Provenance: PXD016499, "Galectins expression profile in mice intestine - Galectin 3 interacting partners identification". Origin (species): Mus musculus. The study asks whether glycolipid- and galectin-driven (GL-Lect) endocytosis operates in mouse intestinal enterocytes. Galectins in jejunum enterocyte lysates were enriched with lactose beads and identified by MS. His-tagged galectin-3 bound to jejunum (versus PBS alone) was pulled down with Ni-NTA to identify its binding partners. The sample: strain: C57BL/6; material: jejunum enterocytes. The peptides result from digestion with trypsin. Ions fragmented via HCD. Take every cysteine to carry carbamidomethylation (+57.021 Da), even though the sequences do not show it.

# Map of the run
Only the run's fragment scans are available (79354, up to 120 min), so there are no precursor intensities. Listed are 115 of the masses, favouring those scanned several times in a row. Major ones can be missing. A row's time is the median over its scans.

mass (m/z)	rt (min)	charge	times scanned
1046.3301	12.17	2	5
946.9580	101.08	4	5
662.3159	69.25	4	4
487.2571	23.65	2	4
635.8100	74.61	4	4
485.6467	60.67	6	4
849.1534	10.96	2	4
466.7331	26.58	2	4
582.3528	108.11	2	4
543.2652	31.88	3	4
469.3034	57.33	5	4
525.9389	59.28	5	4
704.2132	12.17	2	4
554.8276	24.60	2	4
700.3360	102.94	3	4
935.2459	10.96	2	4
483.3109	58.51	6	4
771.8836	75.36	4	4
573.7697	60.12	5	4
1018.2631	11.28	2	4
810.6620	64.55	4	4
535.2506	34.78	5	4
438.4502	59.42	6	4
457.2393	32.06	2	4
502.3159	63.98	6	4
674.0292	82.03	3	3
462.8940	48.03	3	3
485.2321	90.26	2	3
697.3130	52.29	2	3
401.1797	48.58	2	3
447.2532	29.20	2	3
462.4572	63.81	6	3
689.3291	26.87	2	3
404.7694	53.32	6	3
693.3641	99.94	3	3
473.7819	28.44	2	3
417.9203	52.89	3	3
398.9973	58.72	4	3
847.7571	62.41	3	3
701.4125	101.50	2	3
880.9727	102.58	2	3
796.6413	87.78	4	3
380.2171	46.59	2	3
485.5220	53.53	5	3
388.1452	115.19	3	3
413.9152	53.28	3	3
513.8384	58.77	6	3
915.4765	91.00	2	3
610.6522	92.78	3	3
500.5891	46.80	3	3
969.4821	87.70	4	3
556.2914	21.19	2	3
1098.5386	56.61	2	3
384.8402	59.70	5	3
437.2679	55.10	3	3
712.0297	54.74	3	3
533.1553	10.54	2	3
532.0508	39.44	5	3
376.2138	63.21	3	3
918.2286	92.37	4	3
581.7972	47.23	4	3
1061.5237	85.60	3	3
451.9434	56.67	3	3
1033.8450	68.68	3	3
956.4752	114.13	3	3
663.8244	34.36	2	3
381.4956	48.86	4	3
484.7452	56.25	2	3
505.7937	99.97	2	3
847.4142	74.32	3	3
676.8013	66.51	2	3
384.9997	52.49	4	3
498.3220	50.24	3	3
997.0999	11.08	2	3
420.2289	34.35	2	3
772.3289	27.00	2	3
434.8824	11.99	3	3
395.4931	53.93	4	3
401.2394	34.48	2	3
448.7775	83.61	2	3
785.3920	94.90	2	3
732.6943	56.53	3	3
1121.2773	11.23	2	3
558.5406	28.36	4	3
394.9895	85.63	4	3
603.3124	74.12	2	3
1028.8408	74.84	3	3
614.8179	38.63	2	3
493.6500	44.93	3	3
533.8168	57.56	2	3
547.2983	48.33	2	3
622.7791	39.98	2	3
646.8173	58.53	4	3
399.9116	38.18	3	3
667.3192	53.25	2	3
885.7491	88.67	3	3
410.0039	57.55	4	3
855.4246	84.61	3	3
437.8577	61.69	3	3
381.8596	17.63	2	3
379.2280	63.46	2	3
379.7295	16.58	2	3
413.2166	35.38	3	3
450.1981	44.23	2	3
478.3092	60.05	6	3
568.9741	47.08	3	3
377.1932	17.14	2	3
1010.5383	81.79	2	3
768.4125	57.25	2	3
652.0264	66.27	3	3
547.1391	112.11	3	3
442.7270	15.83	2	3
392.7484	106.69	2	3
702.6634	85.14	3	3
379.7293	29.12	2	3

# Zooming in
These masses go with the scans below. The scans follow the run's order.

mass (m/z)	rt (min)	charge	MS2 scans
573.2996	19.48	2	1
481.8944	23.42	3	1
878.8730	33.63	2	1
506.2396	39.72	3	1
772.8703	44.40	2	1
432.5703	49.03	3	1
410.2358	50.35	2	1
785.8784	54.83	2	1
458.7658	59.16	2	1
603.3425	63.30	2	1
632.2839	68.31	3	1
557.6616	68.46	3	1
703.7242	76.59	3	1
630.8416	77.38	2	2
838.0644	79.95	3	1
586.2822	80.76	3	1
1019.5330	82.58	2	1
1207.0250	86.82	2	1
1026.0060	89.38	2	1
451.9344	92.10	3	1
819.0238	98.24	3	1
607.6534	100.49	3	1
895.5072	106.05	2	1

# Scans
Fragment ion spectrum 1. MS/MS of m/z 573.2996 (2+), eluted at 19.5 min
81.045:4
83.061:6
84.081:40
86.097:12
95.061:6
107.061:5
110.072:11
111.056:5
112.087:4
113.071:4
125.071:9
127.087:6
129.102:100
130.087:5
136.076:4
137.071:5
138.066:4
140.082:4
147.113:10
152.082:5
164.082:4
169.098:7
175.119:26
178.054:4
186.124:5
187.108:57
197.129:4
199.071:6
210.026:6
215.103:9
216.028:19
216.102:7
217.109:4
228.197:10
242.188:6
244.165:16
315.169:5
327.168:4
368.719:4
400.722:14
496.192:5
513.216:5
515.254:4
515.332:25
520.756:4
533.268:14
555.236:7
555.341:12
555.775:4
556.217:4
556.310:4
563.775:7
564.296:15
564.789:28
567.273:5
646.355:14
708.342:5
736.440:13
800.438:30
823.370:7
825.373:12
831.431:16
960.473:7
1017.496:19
Top hit: KGEGQLSAAER (prob. 99%)
Peak identities:
mz,ion
175.119,y(1)
533.268,y(5)
646.355,y(6)
831.431,y(8)
960.473,y(9)
1017.496,y(10)
186.124,b(2)
315.169,b(3)
515.254,y(5)-H2O
169.098,b(2)-NH3
564.296,precursor-H2O²⁺
564.789,precursor-NH3²⁺
84.081,immonium K-NH3
86.097,immonium L/I
112.087,immonium R-NH3

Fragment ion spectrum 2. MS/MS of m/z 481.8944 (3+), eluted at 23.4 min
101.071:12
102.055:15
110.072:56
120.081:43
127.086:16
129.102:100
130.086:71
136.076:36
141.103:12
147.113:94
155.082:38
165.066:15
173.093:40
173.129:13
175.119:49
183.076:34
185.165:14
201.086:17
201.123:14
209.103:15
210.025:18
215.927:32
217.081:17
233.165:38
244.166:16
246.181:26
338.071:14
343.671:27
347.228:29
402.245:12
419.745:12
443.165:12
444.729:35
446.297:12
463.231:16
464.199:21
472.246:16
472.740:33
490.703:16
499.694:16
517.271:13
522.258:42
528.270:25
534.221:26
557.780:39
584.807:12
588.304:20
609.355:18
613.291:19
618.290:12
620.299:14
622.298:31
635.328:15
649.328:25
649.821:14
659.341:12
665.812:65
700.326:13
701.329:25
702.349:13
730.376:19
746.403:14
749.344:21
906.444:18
Top hit: (ac)-ASEAHCHYVTVK (prob. 85%)
Peak identities:
mz,ion
147.113,y(1)
246.181,y(2)
347.228,y(3)
446.297,y(4)
609.355,y(5)
906.444,y(7)
522.258,y(8)²⁺
557.780,y(9)²⁺
622.298,y(10)²⁺
665.812,y(11)²⁺
201.086,b(2)
499.694,b(8)²⁺
129.102,y(1)-H2O
130.086,y(1)-NH3
613.291,y(10)-H2O²⁺
183.076,b(2)-H2O
173.093,a(2)
173.129,internal VT-CO
201.123,internal VT
209.103,internal AH
217.081,internal SE
102.055,immonium E
110.072,immonium H
136.076,immonium Y

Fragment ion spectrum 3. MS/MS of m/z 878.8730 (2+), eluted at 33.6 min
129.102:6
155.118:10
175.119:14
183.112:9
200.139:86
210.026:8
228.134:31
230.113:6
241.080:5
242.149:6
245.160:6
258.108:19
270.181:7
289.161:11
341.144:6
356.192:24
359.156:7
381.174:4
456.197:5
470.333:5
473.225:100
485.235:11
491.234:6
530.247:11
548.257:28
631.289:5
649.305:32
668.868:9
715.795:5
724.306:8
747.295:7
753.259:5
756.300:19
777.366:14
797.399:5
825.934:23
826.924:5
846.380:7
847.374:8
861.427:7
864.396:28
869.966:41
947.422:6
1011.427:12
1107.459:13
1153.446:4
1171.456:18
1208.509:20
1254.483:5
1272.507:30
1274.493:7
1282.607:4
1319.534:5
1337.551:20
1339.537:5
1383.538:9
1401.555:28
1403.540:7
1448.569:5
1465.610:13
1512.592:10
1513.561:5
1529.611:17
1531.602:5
Top hit: NIQETCM(ox)SQTGW(ox)NR (prob. 90%)
Peak identities:
mz,ion
175.119,y(1)
289.161,y(2)
491.234,y(3)
548.257,y(4)
649.305,y(5)
777.366,y(6)
864.396,y(7)
1011.427,y(8)
1171.456,y(9)
1272.507,y(10)
1401.555,y(11)
1529.611,y(12)
228.134,b(2)
356.192,b(3)
485.235,b(4)
473.225,y(3)-H2O
530.247,y(4)-H2O
631.289,y(5)-H2O
846.380,y(7)-H2O
847.374,y(7)-NH3
1107.459,y(9)-CH4SO
1153.446,y(9)-H2O
1208.509,y(10)-CH4SO
1337.551,y(11)-CH4SO
1383.538,y(11)-H2O
1465.610,y(12)-CH4SO
1512.592,y(12)-NH3
756.300,y(12)-H2O²⁺
200.139,a(2)
230.113,internal QT
242.149,internal IQ
258.108,internal QE
341.144,internal QET-H2O
359.156,internal QET

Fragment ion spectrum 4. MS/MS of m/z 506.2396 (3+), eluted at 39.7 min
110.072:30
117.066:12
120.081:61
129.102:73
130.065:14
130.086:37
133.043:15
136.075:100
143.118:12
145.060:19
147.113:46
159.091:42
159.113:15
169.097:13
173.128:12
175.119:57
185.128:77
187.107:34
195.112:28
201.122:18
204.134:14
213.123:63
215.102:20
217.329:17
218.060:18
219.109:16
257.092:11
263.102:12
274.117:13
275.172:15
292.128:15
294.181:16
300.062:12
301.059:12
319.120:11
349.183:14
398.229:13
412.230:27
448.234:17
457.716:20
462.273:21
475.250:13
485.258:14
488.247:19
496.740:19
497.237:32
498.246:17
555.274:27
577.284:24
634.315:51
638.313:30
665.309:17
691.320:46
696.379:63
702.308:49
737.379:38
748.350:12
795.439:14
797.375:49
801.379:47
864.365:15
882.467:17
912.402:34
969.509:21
Top hit: GSGCWSSVGNIHAGK (prob. 90%)
Peak identities:
mz,ion
147.113,y(1)
204.134,y(2)
275.172,y(3)
412.230,y(4)
696.379,y(7)
795.439,y(8)
398.229,y(8)²⁺
969.509,y(10)
485.258,y(10)²⁺
145.060,b(2)
129.102,y(1)-H2O
130.086,y(1)-NH3
187.107,y(2)-NH3
117.066,a(2)
110.072,immonium H
133.043,immonium C(cam)
159.091,immonium W

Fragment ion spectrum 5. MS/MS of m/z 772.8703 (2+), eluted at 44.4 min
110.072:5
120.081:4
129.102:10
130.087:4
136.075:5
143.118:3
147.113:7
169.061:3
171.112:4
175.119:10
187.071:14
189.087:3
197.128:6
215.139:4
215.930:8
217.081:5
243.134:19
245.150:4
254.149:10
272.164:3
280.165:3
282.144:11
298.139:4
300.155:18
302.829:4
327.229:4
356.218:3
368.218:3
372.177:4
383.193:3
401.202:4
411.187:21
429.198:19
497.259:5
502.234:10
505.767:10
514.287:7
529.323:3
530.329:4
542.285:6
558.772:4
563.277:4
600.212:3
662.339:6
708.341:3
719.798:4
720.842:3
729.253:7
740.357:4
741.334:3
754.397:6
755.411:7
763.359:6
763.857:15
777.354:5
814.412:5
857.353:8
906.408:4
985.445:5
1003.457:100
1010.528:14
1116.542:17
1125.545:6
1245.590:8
Top hit: EGLELPEDEEEKK (prob. 99%)
Peak identities:
mz,ion
147.113,y(1)
662.339,y(5)
777.354,y(6)
906.408,y(7)
1003.457,y(8)
502.234,y(8)²⁺
1116.542,y(9)
558.772,y(9)²⁺
1245.590,y(10)
708.341,y(12)²⁺
187.071,b(2)
300.155,b(3)
429.198,b(4)
542.285,b(5)
129.102,y(1)-H2O
130.087,y(1)-NH3
985.445,y(8)-H2O
169.061,b(2)-H2O
282.144,b(3)-H2O
411.187,b(4)-H2O
272.164,a(3)
401.202,a(4)
514.287,a(5)
763.857,precursor-H2O²⁺
143.118,internal GL-CO
171.112,internal GL
215.139,internal LE-CO
243.134,internal LE
356.218,internal LEL
600.212,internal PEDEE
729.253,internal PEDEEE

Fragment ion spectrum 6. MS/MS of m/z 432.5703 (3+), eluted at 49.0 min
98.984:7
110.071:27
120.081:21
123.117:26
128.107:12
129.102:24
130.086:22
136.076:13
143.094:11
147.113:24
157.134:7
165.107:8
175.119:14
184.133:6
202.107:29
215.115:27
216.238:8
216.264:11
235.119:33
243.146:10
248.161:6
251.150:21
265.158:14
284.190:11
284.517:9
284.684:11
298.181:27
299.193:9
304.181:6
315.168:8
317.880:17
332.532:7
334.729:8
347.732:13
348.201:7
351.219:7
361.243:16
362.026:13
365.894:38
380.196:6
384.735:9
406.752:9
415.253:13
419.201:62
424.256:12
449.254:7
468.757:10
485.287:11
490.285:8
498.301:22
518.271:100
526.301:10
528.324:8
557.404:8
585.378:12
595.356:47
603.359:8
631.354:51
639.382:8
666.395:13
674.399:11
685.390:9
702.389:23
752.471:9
Top hit: SNITDVAPHLTK (prob. 99%)
Peak identities:
mz,ion
147.113,y(1)
248.161,y(2)
361.243,y(3)
498.301,y(4)
595.356,y(5)
298.181,y(5)²⁺
666.395,y(6)
315.168,b(3)
129.102,y(1)-H2O
130.086,y(1)-NH3
110.071,immonium H

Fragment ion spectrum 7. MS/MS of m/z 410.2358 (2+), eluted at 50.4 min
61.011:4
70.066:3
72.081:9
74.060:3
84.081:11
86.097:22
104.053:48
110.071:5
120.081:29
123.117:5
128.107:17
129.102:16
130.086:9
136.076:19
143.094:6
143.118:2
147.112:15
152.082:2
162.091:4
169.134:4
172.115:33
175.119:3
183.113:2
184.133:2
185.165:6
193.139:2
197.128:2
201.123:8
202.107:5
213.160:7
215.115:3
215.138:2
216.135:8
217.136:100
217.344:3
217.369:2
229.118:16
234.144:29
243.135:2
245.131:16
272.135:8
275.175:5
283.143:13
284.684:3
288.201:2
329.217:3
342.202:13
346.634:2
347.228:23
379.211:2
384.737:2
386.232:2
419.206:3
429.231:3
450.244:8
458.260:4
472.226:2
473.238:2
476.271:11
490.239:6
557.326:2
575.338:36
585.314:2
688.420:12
Top hit: MLVELSK (prob. 90%)
Peak identities:
mz,ion
147.112,y(1)
234.144,y(2)
347.228,y(3)
476.271,y(4)
575.338,y(5)
688.420,y(6)
245.131,b(2)
473.238,b(4)
129.102,y(1)-H2O
130.086,y(1)-NH3
216.135,y(2)-H2O
329.217,y(3)-H2O
458.260,y(4)-H2O
557.326,y(5)-H2O
217.136,a(2)
183.113,internal LS-H2O
185.165,internal LV-CO
201.123,internal LS
213.160,internal LV
215.138,internal EL-CO
229.118,internal VE
243.135,internal EL
342.202,internal LVE
429.231,internal VELS
72.081,immonium V
84.081,immonium K-NH3
86.097,immonium L/I
104.053,immonium M

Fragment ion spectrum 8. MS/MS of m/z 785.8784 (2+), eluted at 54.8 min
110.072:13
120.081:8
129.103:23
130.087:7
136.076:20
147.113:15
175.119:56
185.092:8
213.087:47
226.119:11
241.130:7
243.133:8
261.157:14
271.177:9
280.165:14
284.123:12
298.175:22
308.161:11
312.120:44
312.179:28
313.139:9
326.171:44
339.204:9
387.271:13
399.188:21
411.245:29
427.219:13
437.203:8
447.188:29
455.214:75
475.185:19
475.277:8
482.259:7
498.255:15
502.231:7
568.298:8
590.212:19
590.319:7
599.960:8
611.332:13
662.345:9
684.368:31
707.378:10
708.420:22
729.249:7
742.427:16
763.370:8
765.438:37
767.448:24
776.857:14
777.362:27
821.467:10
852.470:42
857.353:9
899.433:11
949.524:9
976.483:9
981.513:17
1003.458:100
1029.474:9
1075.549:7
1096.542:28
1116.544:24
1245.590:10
Relative to scan 5, the neutral mass is about 26.02 Da heavier. Recurring here: scan 5's y(1), y(6), y(8), y(8)²⁺, y(9) and y(10). Shifted by that mass: that scan's b(2) to 213.087, b(3) to 326.171, b(4) to 455.214, b(5) to 568.298.
Top hit: (+26)-EGLELPEDEEEKK (prob. 85%)
Peak identities:
mz,ion
147.113,y(1)
777.362,y(6)
1003.458,y(8)
502.231,y(8)²⁺
1116.544,y(9)
1245.590,y(10)
213.087,b(2)
326.171,b(3)
455.214,b(4)
568.298,b(5)
129.103,y(1)-H2O
130.087,y(1)-NH3
308.161,b(3)-H2O
437.203,b(4)-H2O
185.092,a(2)
298.175,a(3)
427.219,a(4)

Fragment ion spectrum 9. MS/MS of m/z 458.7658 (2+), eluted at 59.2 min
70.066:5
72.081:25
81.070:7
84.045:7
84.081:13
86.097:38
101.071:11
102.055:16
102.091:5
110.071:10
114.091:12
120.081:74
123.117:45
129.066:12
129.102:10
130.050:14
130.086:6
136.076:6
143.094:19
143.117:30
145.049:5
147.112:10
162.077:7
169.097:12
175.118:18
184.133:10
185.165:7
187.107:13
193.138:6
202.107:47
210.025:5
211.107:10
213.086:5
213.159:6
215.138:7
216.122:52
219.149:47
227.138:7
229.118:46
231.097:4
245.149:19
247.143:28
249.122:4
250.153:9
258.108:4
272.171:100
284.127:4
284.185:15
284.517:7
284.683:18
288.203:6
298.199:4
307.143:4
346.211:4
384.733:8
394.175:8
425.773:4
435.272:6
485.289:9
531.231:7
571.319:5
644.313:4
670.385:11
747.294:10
Top hit: FVVLADPR (prob. 30%)
Peak identities:
mz,ion
175.118,y(1)
272.171,y(2)
571.319,y(5)
670.385,y(6)
247.143,b(2)
346.211,b(3)
219.149,a(2)
70.066,immonium P
72.081,immonium V
86.097,immonium L/I
120.081,immonium F

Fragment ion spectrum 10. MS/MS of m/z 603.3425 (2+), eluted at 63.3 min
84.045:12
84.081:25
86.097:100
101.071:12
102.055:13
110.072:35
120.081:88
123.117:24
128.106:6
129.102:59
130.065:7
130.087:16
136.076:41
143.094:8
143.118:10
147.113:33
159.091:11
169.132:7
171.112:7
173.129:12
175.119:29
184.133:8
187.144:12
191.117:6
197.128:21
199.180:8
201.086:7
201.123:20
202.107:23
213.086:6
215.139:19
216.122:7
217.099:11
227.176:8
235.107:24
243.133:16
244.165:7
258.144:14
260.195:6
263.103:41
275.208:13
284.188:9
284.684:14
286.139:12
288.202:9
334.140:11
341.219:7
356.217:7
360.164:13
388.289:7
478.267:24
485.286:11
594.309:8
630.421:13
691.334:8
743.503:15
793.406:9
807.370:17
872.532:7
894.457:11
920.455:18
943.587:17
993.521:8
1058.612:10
Top hit: FDAELLEIKK (prob. 99%)
Peak identities:
mz,ion
147.113,y(1)
275.208,y(2)
388.289,y(3)
630.421,y(5)
743.503,y(6)
943.587,y(8)
1058.612,y(9)
263.103,b(2)
334.140,b(3)
129.102,y(1)-H2O
130.087,y(1)-NH3
235.107,a(2)
356.217,internal ELL
84.045,immonium E-H2O
84.081,immonium K-NH3
86.097,immonium L/I
102.055,immonium E
120.081,immonium F
Probably co-isolated: ITVTSEVPFSK, 2+, precursor 604.33. Ions: b(2) 215.139, y(4) 478.267, y(7) 793.406, y(8) 894.457, y(9) 993.521

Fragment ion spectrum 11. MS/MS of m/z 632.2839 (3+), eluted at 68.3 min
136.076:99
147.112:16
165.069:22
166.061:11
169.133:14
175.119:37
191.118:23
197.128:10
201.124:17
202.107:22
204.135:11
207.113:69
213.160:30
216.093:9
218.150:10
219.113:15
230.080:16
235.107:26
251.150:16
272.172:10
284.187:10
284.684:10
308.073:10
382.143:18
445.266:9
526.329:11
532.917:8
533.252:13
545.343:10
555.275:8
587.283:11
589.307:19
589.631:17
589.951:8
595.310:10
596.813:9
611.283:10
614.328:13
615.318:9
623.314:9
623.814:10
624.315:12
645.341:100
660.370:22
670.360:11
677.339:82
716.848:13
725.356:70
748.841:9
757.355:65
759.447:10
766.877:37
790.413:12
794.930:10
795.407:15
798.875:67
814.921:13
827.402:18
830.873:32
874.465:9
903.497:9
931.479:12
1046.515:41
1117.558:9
Top hit: AYM(ox)CPFM(ox)QFIEGGRR (prob. 90%)
Peak identities:
mz,ion
175.119,y(1)
445.266,y(4)
555.275,y(9)²⁺
677.339,y(11)²⁺
757.355,y(12)²⁺
830.873,y(13)²⁺
235.107,b(2)
382.143,b(3)
670.360,y(6)-NH3
645.341,y(11)-CH4SO²⁺
725.356,y(12)-CH4SO²⁺
748.841,y(12)-NH3²⁺
798.875,y(13)-CH4SO²⁺
207.113,a(2)
136.076,immonium Y
Probably co-isolated: FADGDVDAVLSR, 2+, precursor 632.81. Ions: b(2) 219.113, y(5) 545.343, y(6) 660.370, y(8) 874.465, y(9) 931.479, y(10) 1046.515

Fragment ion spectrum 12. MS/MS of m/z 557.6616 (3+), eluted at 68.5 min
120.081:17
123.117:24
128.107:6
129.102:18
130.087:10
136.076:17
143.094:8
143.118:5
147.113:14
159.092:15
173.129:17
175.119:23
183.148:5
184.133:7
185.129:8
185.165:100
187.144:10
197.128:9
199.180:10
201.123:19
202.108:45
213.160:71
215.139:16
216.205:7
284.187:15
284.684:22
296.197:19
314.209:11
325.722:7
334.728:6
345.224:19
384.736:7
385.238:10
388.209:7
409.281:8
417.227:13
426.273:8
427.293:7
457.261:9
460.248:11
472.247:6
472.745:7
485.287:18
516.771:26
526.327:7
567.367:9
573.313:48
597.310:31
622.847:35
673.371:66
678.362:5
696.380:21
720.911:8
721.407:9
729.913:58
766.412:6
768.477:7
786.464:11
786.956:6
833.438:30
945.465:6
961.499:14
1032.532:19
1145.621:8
Top hit: VLLTVLAQHVHDVAR (prob. 99%)
Peak identities:
mz,ion
175.119,y(1)
345.224,y(3)
460.248,y(4)
597.310,y(5)
696.380,y(6)
833.438,y(7)
417.227,y(7)²⁺
961.499,y(8)
1032.532,y(9)
516.771,y(9)²⁺
1145.621,y(10)
573.313,y(10)²⁺
622.847,y(11)²⁺
673.371,y(12)²⁺
729.913,y(13)²⁺
213.160,b(2)
427.293,b(4)
678.362,y(6)-H2O
472.247,y(8)-H2O²⁺
720.911,y(13)-H2O²⁺
409.281,b(4)-H2O
185.165,a(2)
173.129,internal TV-CO
185.129,internal LA
187.144,internal LT-CO
197.128,internal LT-H2O
201.123,internal TV
215.139,internal LT
296.197,internal LTV-H2O
314.209,internal LTV
721.407,y(13)-H2O²⁺+i

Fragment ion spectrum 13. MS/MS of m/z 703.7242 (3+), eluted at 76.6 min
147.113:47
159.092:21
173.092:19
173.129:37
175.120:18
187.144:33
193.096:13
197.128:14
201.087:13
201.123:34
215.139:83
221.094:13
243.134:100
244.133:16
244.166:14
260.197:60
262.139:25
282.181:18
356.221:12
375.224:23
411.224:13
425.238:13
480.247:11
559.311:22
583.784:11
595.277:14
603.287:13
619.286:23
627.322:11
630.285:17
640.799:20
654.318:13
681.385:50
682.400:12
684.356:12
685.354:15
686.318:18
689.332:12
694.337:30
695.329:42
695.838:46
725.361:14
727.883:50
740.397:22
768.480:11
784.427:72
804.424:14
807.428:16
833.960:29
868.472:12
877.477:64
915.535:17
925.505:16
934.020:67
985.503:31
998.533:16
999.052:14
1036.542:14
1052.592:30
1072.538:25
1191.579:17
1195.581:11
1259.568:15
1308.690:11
Top hit: LELSVLSESVHSLRPSDIK (prob. 99%)
Peak identities:
mz,ion
147.113,y(1)
260.197,y(2)
375.224,y(3)
559.311,y(5)
915.535,y(8)
1052.592,y(9)
727.883,y(13)²⁺
784.427,y(14)²⁺
833.960,y(15)²⁺
877.477,y(16)²⁺
934.020,y(17)²⁺
998.533,y(18)²⁺
243.134,b(2)
356.221,b(3)
868.472,y(16)-H2O²⁺
925.505,y(17)-NH3²⁺
425.238,b(4)-H2O
215.139,a(2)
173.129,internal LS-CO
201.123,internal LS

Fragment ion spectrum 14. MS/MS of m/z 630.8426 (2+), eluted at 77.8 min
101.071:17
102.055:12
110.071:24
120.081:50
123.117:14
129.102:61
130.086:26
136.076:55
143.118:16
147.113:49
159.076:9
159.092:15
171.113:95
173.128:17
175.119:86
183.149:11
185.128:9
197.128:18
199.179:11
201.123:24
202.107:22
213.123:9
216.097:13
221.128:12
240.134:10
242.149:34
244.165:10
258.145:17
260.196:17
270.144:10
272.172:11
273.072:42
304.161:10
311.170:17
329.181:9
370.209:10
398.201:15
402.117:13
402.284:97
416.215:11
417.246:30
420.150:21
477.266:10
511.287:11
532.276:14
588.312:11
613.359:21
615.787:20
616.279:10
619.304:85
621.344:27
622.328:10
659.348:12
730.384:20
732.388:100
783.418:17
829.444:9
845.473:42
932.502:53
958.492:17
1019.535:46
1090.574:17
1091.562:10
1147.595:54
Top hit: IGASSLLSDIER (prob. 99%)
Peak identities:
mz,ion
175.119,y(1)
304.161,y(2)
417.246,y(3)
532.276,y(4)
619.304,y(5)
732.388,y(6)
845.473,y(7)
932.502,y(8)
1019.535,y(9)
1090.574,y(10)
1147.595,y(11)
171.113,b(2)
242.149,b(3)
329.181,b(4)
416.215,b(5)
311.170,b(4)-H2O
398.201,b(5)-H2O
511.287,b(6)-H2O
143.118,a(2)
622.328,precursor-NH3²⁺
159.076,internal AS
173.128,internal SL-CO
201.123,internal SL
216.097,internal GAS
102.055,immonium E

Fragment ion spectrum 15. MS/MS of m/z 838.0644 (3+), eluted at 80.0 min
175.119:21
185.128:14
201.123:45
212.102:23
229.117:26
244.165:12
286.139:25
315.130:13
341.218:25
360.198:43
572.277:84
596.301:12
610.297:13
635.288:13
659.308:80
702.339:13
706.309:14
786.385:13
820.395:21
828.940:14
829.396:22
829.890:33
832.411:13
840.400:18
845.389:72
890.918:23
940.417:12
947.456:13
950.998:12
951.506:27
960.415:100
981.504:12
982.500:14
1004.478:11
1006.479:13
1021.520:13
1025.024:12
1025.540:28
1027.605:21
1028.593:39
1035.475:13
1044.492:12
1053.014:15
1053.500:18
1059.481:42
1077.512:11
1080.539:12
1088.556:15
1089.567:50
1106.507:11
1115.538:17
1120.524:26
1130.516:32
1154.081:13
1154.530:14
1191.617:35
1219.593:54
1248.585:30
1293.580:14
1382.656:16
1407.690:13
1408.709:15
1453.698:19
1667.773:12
Top hit: LATDLPGHADEVYAVDWSPDGQR (prob. 99%)
Peak identities:
mz,ion
175.119,y(1)
360.198,y(3)
572.277,y(5)
659.308,y(6)
845.389,y(7)
960.415,y(8)
1059.481,y(9)
1130.516,y(10)
1293.580,y(11)
185.128,b(2)
1120.524,b(11)
1219.593,b(12)
610.297,b(12)²⁺
1382.656,b(13)
1453.698,b(14)
1667.773,b(16)
201.123,internal DL-CO
229.117,internal DL
286.139,internal AVD

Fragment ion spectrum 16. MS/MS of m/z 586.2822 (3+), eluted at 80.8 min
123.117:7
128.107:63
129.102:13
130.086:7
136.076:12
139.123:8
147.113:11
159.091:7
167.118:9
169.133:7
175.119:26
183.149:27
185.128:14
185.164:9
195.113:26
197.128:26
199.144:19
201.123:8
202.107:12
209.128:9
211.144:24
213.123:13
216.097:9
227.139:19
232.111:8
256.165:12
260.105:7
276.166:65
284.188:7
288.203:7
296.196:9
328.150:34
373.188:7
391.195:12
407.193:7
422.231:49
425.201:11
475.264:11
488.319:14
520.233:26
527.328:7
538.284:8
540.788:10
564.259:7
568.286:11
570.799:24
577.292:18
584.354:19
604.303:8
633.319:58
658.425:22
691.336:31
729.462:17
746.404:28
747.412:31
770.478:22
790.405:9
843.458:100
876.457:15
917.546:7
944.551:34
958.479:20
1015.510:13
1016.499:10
Top hit: WQYVDQFVSESGGVR (prob. 90%)
Peak identities:
mz,ion
175.119,y(1)
475.264,y(5)
604.303,y(6)
691.336,y(7)
790.405,y(8)
136.076,immonium Y
159.091,immonium W

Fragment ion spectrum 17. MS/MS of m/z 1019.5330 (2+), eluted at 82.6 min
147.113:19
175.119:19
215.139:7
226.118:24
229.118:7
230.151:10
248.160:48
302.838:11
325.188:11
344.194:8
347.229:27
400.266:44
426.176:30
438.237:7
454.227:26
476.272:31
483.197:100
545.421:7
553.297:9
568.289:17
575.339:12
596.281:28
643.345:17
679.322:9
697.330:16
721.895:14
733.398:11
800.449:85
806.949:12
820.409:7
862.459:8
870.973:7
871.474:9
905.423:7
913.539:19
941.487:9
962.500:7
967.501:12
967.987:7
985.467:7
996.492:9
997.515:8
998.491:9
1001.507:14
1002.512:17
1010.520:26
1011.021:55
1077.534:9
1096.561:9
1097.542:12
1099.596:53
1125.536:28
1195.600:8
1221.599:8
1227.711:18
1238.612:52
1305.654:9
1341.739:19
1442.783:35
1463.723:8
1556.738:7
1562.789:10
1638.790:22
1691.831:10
Top hit: (pyro)-QWQGITNKGELPQVEVTK (prob. 99%)
Peak identities:
mz,ion
147.113,y(1)
248.160,y(2)
347.229,y(3)
476.272,y(4)
575.339,y(5)
800.449,y(7)
913.539,y(8)
1099.596,y(10)
1341.739,y(12)
1442.783,y(13)
721.895,y(13)²⁺
806.949,y(15)²⁺
870.973,y(16)²⁺
426.176,b(3)
483.197,b(4)
596.281,b(5)
697.330,b(6)
996.492,b(9)
1125.536,b(10)
1238.612,b(11)
1463.723,b(13)
1562.789,b(14)
1691.831,b(15)
230.151,y(2)-H2O
862.459,y(16)-NH3²⁺
679.322,b(6)-H2O
1221.599,b(11)-NH3
568.289,a(5)
1097.542,a(10)
1010.520,precursor-H2O²⁺
1011.021,precursor-NH3²⁺
215.139,internal IT
226.118,internal PQ
229.118,internal VE
325.188,internal PQV
344.194,internal TNK
454.227,internal PQVE
553.297,internal PQVEV
871.474,y(16)²⁺+i

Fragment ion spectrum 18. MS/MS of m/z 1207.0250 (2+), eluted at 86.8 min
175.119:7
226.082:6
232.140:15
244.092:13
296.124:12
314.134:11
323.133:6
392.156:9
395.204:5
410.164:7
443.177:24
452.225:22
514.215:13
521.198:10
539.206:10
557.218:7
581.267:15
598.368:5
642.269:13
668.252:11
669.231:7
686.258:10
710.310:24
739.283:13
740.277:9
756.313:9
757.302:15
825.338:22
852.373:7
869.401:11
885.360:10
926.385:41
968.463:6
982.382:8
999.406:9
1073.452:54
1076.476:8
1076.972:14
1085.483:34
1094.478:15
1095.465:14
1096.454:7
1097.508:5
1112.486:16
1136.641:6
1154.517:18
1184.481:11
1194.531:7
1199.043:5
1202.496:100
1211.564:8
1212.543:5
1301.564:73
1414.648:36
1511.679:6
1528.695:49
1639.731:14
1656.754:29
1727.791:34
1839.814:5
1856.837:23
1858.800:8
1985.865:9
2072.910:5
Top hit: ENPSEEAQNLVEFTDEEGYGR (prob. 99%)
Peak identities:
mz,ion
175.119,y(1)
232.140,y(2)
395.204,y(3)
452.225,y(4)
581.267,y(5)
710.310,y(6)
825.338,y(7)
926.385,y(8)
1073.452,y(9)
1202.496,y(10)
1301.564,y(11)
1414.648,y(12)
1528.695,y(13)
1656.754,y(14)
1727.791,y(15)
1856.837,y(16)
1985.865,y(17)
2072.910,y(18)
1085.483,y(19)²⁺
244.092,b(2)
557.218,b(5)
686.258,b(6)
757.302,b(7)
885.360,b(8)
999.406,b(9)
1112.486,b(10)
1211.564,b(11)
1184.481,y(10)-H2O
1511.679,y(13)-NH3
1639.731,y(14)-NH3
1839.814,y(16)-NH3
1076.476,y(19)-H2O²⁺
1076.972,y(19)-NH3²⁺
226.082,b(2)-H2O
323.133,b(3)-H2O
410.164,b(4)-H2O
539.206,b(5)-H2O
668.252,b(6)-H2O
669.231,b(6)-NH3
739.283,b(7)-H2O
740.277,b(7)-NH3
982.382,b(9)-NH3
1094.478,b(10)-H2O
1095.465,b(10)-NH3
1194.531,b(11)-NH3
296.124,internal PSE-H2O
314.134,internal PSE
443.177,internal PSEE
514.215,internal PSEEA
642.269,internal PSEEAQ

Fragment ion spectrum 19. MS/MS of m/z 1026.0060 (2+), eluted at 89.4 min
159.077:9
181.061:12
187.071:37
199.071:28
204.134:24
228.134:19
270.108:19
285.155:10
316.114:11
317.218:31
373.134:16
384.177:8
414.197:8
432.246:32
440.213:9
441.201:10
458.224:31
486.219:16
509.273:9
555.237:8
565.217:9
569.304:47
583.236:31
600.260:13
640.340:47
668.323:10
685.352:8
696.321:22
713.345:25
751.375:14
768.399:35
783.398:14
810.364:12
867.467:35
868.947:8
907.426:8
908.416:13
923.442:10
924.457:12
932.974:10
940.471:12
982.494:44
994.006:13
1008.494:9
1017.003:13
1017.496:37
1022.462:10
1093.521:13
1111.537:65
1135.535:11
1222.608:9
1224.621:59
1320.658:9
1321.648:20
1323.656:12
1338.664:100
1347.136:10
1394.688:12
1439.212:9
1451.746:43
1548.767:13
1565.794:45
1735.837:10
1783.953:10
Top hit: GEEGLNLNLEDVQAHDLGK (prob. 99%)
Peak identities:
mz,ion
204.134,y(2)
317.218,y(3)
432.246,y(4)
569.304,y(5)
640.340,y(6)
768.399,y(7)
867.467,y(8)
982.494,y(9)
1111.537,y(10)
1224.621,y(11)
1338.664,y(12)
1451.746,y(13)
1565.794,y(14)
783.398,y(14)²⁺
932.974,y(17)²⁺
187.071,b(2)
316.114,b(3)
373.134,b(4)
486.219,b(5)
600.260,b(6)
713.345,b(7)
940.471,b(9)
751.375,y(7)-NH3
1093.521,y(10)-H2O
1320.658,y(12)-H2O
1321.648,y(12)-NH3
1548.767,y(14)-NH3
583.236,b(6)-NH3
696.321,b(7)-NH3
810.364,b(8)-NH3
923.442,b(9)-NH3
159.077,a(2)
458.224,a(5)
685.352,a(7)
1017.003,precursor-H2O²⁺
1017.496,precursor-NH3²⁺
228.134,internal LN
285.155,internal GLN
414.197,internal EGLN

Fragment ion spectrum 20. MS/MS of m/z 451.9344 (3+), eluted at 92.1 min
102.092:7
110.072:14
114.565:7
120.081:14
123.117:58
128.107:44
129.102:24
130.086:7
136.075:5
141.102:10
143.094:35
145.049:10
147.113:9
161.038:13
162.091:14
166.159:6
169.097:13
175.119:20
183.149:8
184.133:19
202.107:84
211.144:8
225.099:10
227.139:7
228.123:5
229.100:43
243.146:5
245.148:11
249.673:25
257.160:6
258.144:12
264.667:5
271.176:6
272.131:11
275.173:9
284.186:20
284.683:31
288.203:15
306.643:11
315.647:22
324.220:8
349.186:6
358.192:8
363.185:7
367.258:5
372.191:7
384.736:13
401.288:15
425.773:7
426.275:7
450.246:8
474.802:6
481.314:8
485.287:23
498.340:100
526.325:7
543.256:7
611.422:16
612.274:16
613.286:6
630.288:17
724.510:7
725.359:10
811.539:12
Top hit: (ac)-IYSHSLLPIIR (prob. 85%)
Peak identities:
mz,ion
175.119,y(1)
288.203,y(2)
401.288,y(3)
498.340,y(4)
249.673,y(4)²⁺
611.422,y(5)
724.510,y(6)
811.539,y(7)
474.802,y(8)²⁺
543.256,b(4)
272.131,b(4)²⁺
630.288,b(5)
315.647,b(5)²⁺
372.191,b(6)²⁺
271.176,y(2)-NH3
481.314,y(4)-NH3
612.274,b(5)-H2O
306.643,b(5)-H2O²⁺
725.359,b(6)-H2O
363.185,b(6)-H2O²⁺
128.107,a(1)
110.072,immonium H
136.075,immonium Y

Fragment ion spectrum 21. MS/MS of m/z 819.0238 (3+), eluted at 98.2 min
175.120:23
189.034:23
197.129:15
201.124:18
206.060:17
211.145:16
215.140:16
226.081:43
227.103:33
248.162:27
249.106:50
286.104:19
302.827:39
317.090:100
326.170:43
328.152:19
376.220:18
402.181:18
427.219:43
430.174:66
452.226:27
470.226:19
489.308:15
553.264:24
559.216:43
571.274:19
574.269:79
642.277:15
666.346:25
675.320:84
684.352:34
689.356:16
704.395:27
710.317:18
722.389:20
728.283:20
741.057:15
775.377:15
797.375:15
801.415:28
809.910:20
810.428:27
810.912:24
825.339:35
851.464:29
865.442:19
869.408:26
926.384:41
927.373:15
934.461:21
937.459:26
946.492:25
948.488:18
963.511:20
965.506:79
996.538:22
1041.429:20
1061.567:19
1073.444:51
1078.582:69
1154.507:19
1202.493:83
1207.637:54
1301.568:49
Compared with scan 18, the neutral mass is about 42.01 Da heavier. The peaks in common include that scan's y(1), y(4), y(6), y(7), y(8), y(9), y(10) and y(11). Shifted by that mass: scan 18's b(2) to 286.104, b(6) to 728.283, b(8) to 927.373, b(9) to 1041.429, b(10) to 1154.507.
Top hit: (ac)-ENPSEEAQNLVEFTDEEGYGR (prob. 60%)
Peak identities:
mz,ion
175.120,y(1)
452.226,y(4)
710.317,y(6)
825.339,y(7)
926.384,y(8)
1073.444,y(9)
1202.493,y(10)
1301.568,y(11)
286.104,b(2)
728.283,b(6)
927.373,b(8)
1041.429,b(9)
1154.507,b(10)
642.277,y(11)-H2O²⁺

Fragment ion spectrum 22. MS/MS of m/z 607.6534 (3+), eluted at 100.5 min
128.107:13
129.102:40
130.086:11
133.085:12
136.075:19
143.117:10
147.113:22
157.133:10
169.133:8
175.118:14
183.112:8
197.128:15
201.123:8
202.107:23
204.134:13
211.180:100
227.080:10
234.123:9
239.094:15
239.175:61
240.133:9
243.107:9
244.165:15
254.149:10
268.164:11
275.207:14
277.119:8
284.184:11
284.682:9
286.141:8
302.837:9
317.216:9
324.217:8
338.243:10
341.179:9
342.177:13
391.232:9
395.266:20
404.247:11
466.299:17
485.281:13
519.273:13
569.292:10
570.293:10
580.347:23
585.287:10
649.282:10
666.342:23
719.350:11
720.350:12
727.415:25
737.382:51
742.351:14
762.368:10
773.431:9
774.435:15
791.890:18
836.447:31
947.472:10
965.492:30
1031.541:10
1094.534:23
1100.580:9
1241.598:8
Top hit: (+26)-VLVGANFEEVAFDEKK (prob. 90%)
Peak identities:
mz,ion
147.113,y(1)
275.207,y(2)
404.247,y(3)
519.273,y(4)
666.342,y(5)
737.382,y(6)
836.447,y(7)
965.492,y(8)
1094.534,y(9)
1241.598,y(10)
742.351,y(13)²⁺
791.890,y(14)²⁺
239.175,b(2)
338.243,b(3)
395.266,b(4)
466.299,b(5)
580.347,b(6)
727.415,b(7)
129.102,y(1)-H2O
130.086,y(1)-NH3
720.350,y(6)-NH3
947.472,y(8)-H2O
211.180,a(2)
243.107,internal GAN
277.119,internal FE
342.177,internal VGAN

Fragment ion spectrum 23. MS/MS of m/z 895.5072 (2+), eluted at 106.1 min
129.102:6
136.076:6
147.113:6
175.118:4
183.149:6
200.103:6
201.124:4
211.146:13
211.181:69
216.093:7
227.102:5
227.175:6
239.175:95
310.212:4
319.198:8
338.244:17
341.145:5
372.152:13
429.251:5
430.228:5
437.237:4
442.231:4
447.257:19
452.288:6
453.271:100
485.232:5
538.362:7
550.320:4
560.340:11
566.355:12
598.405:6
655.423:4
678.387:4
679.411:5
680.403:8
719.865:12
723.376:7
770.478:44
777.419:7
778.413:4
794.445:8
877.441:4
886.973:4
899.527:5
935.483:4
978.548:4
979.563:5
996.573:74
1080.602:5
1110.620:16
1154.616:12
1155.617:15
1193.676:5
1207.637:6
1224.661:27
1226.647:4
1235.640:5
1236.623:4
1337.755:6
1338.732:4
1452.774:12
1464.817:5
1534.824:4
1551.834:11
Top hit: (+26)-VLVDINNPEPLIQTAK (prob. 85%)
Peak identities:
mz,ion
147.113,y(1)
319.198,y(3)
447.257,y(4)
560.340,y(5)
770.478,y(7)
899.527,y(8)
996.573,y(9)
1110.620,y(10)
1224.661,y(11)
1337.755,y(12)
1452.774,y(13)
1551.834,y(14)
239.175,b(2)
338.244,b(3)
453.271,b(4)
566.355,b(5)
680.403,b(6)
794.445,b(7)
129.102,y(1)-H2O
201.124,y(2)-NH3
430.228,y(4)-NH3
1207.637,y(11)-NH3
1534.824,y(14)-NH3
777.419,b(7)-NH3
211.181,a(2)
538.362,a(5)
183.149,internal PL-CO
211.146,internal PL
227.102,internal PE
227.175,internal LI
341.145,internal NPE
437.237,internal PEPL
442.231,internal VDIN
452.288,internal PLIQ
678.387,internal PEPLIQ

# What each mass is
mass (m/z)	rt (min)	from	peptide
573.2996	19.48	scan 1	KGEGQLSAAER
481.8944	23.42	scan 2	(ac)-ASEAHCHYVTVK
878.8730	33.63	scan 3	NIQETCM(ox)SQTGW(ox)NR
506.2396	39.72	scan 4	GSGCWSSVGNIHAGK
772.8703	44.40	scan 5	EGLELPEDEEEKK
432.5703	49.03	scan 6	SNITDVAPHLTK
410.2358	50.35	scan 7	MLVELSK
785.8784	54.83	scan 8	(+26)-EGLELPEDEEEKK
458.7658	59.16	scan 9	FVVLADPR (only a guess)
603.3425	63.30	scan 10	FDAELLEIKK
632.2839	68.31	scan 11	AYM(ox)CPFM(ox)QFIEGGRR
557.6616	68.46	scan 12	VLLTVLAQHVHDVAR
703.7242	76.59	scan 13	LELSVLSESVHSLRPSDIK
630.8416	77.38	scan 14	IGASSLLSDIER
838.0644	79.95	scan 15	LATDLPGHADEVYAVDWSPDGQR
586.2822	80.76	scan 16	WQYVDQFVSESGGVR
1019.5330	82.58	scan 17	(pyro)-QWQGITNKGELPQVEVTK
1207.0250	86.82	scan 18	ENPSEEAQNLVEFTDEEGYGR
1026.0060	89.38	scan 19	GEEGLNLNLEDVQAHDLGK
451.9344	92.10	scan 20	(ac)-IYSHSLLPIIR
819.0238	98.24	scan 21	(ac)-ENPSEEAQNLVEFTDEEGYGR (uncertain)
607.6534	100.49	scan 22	(+26)-VLVGANFEEVAFDEKK
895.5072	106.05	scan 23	(+26)-VLVDINNPEPLIQTAK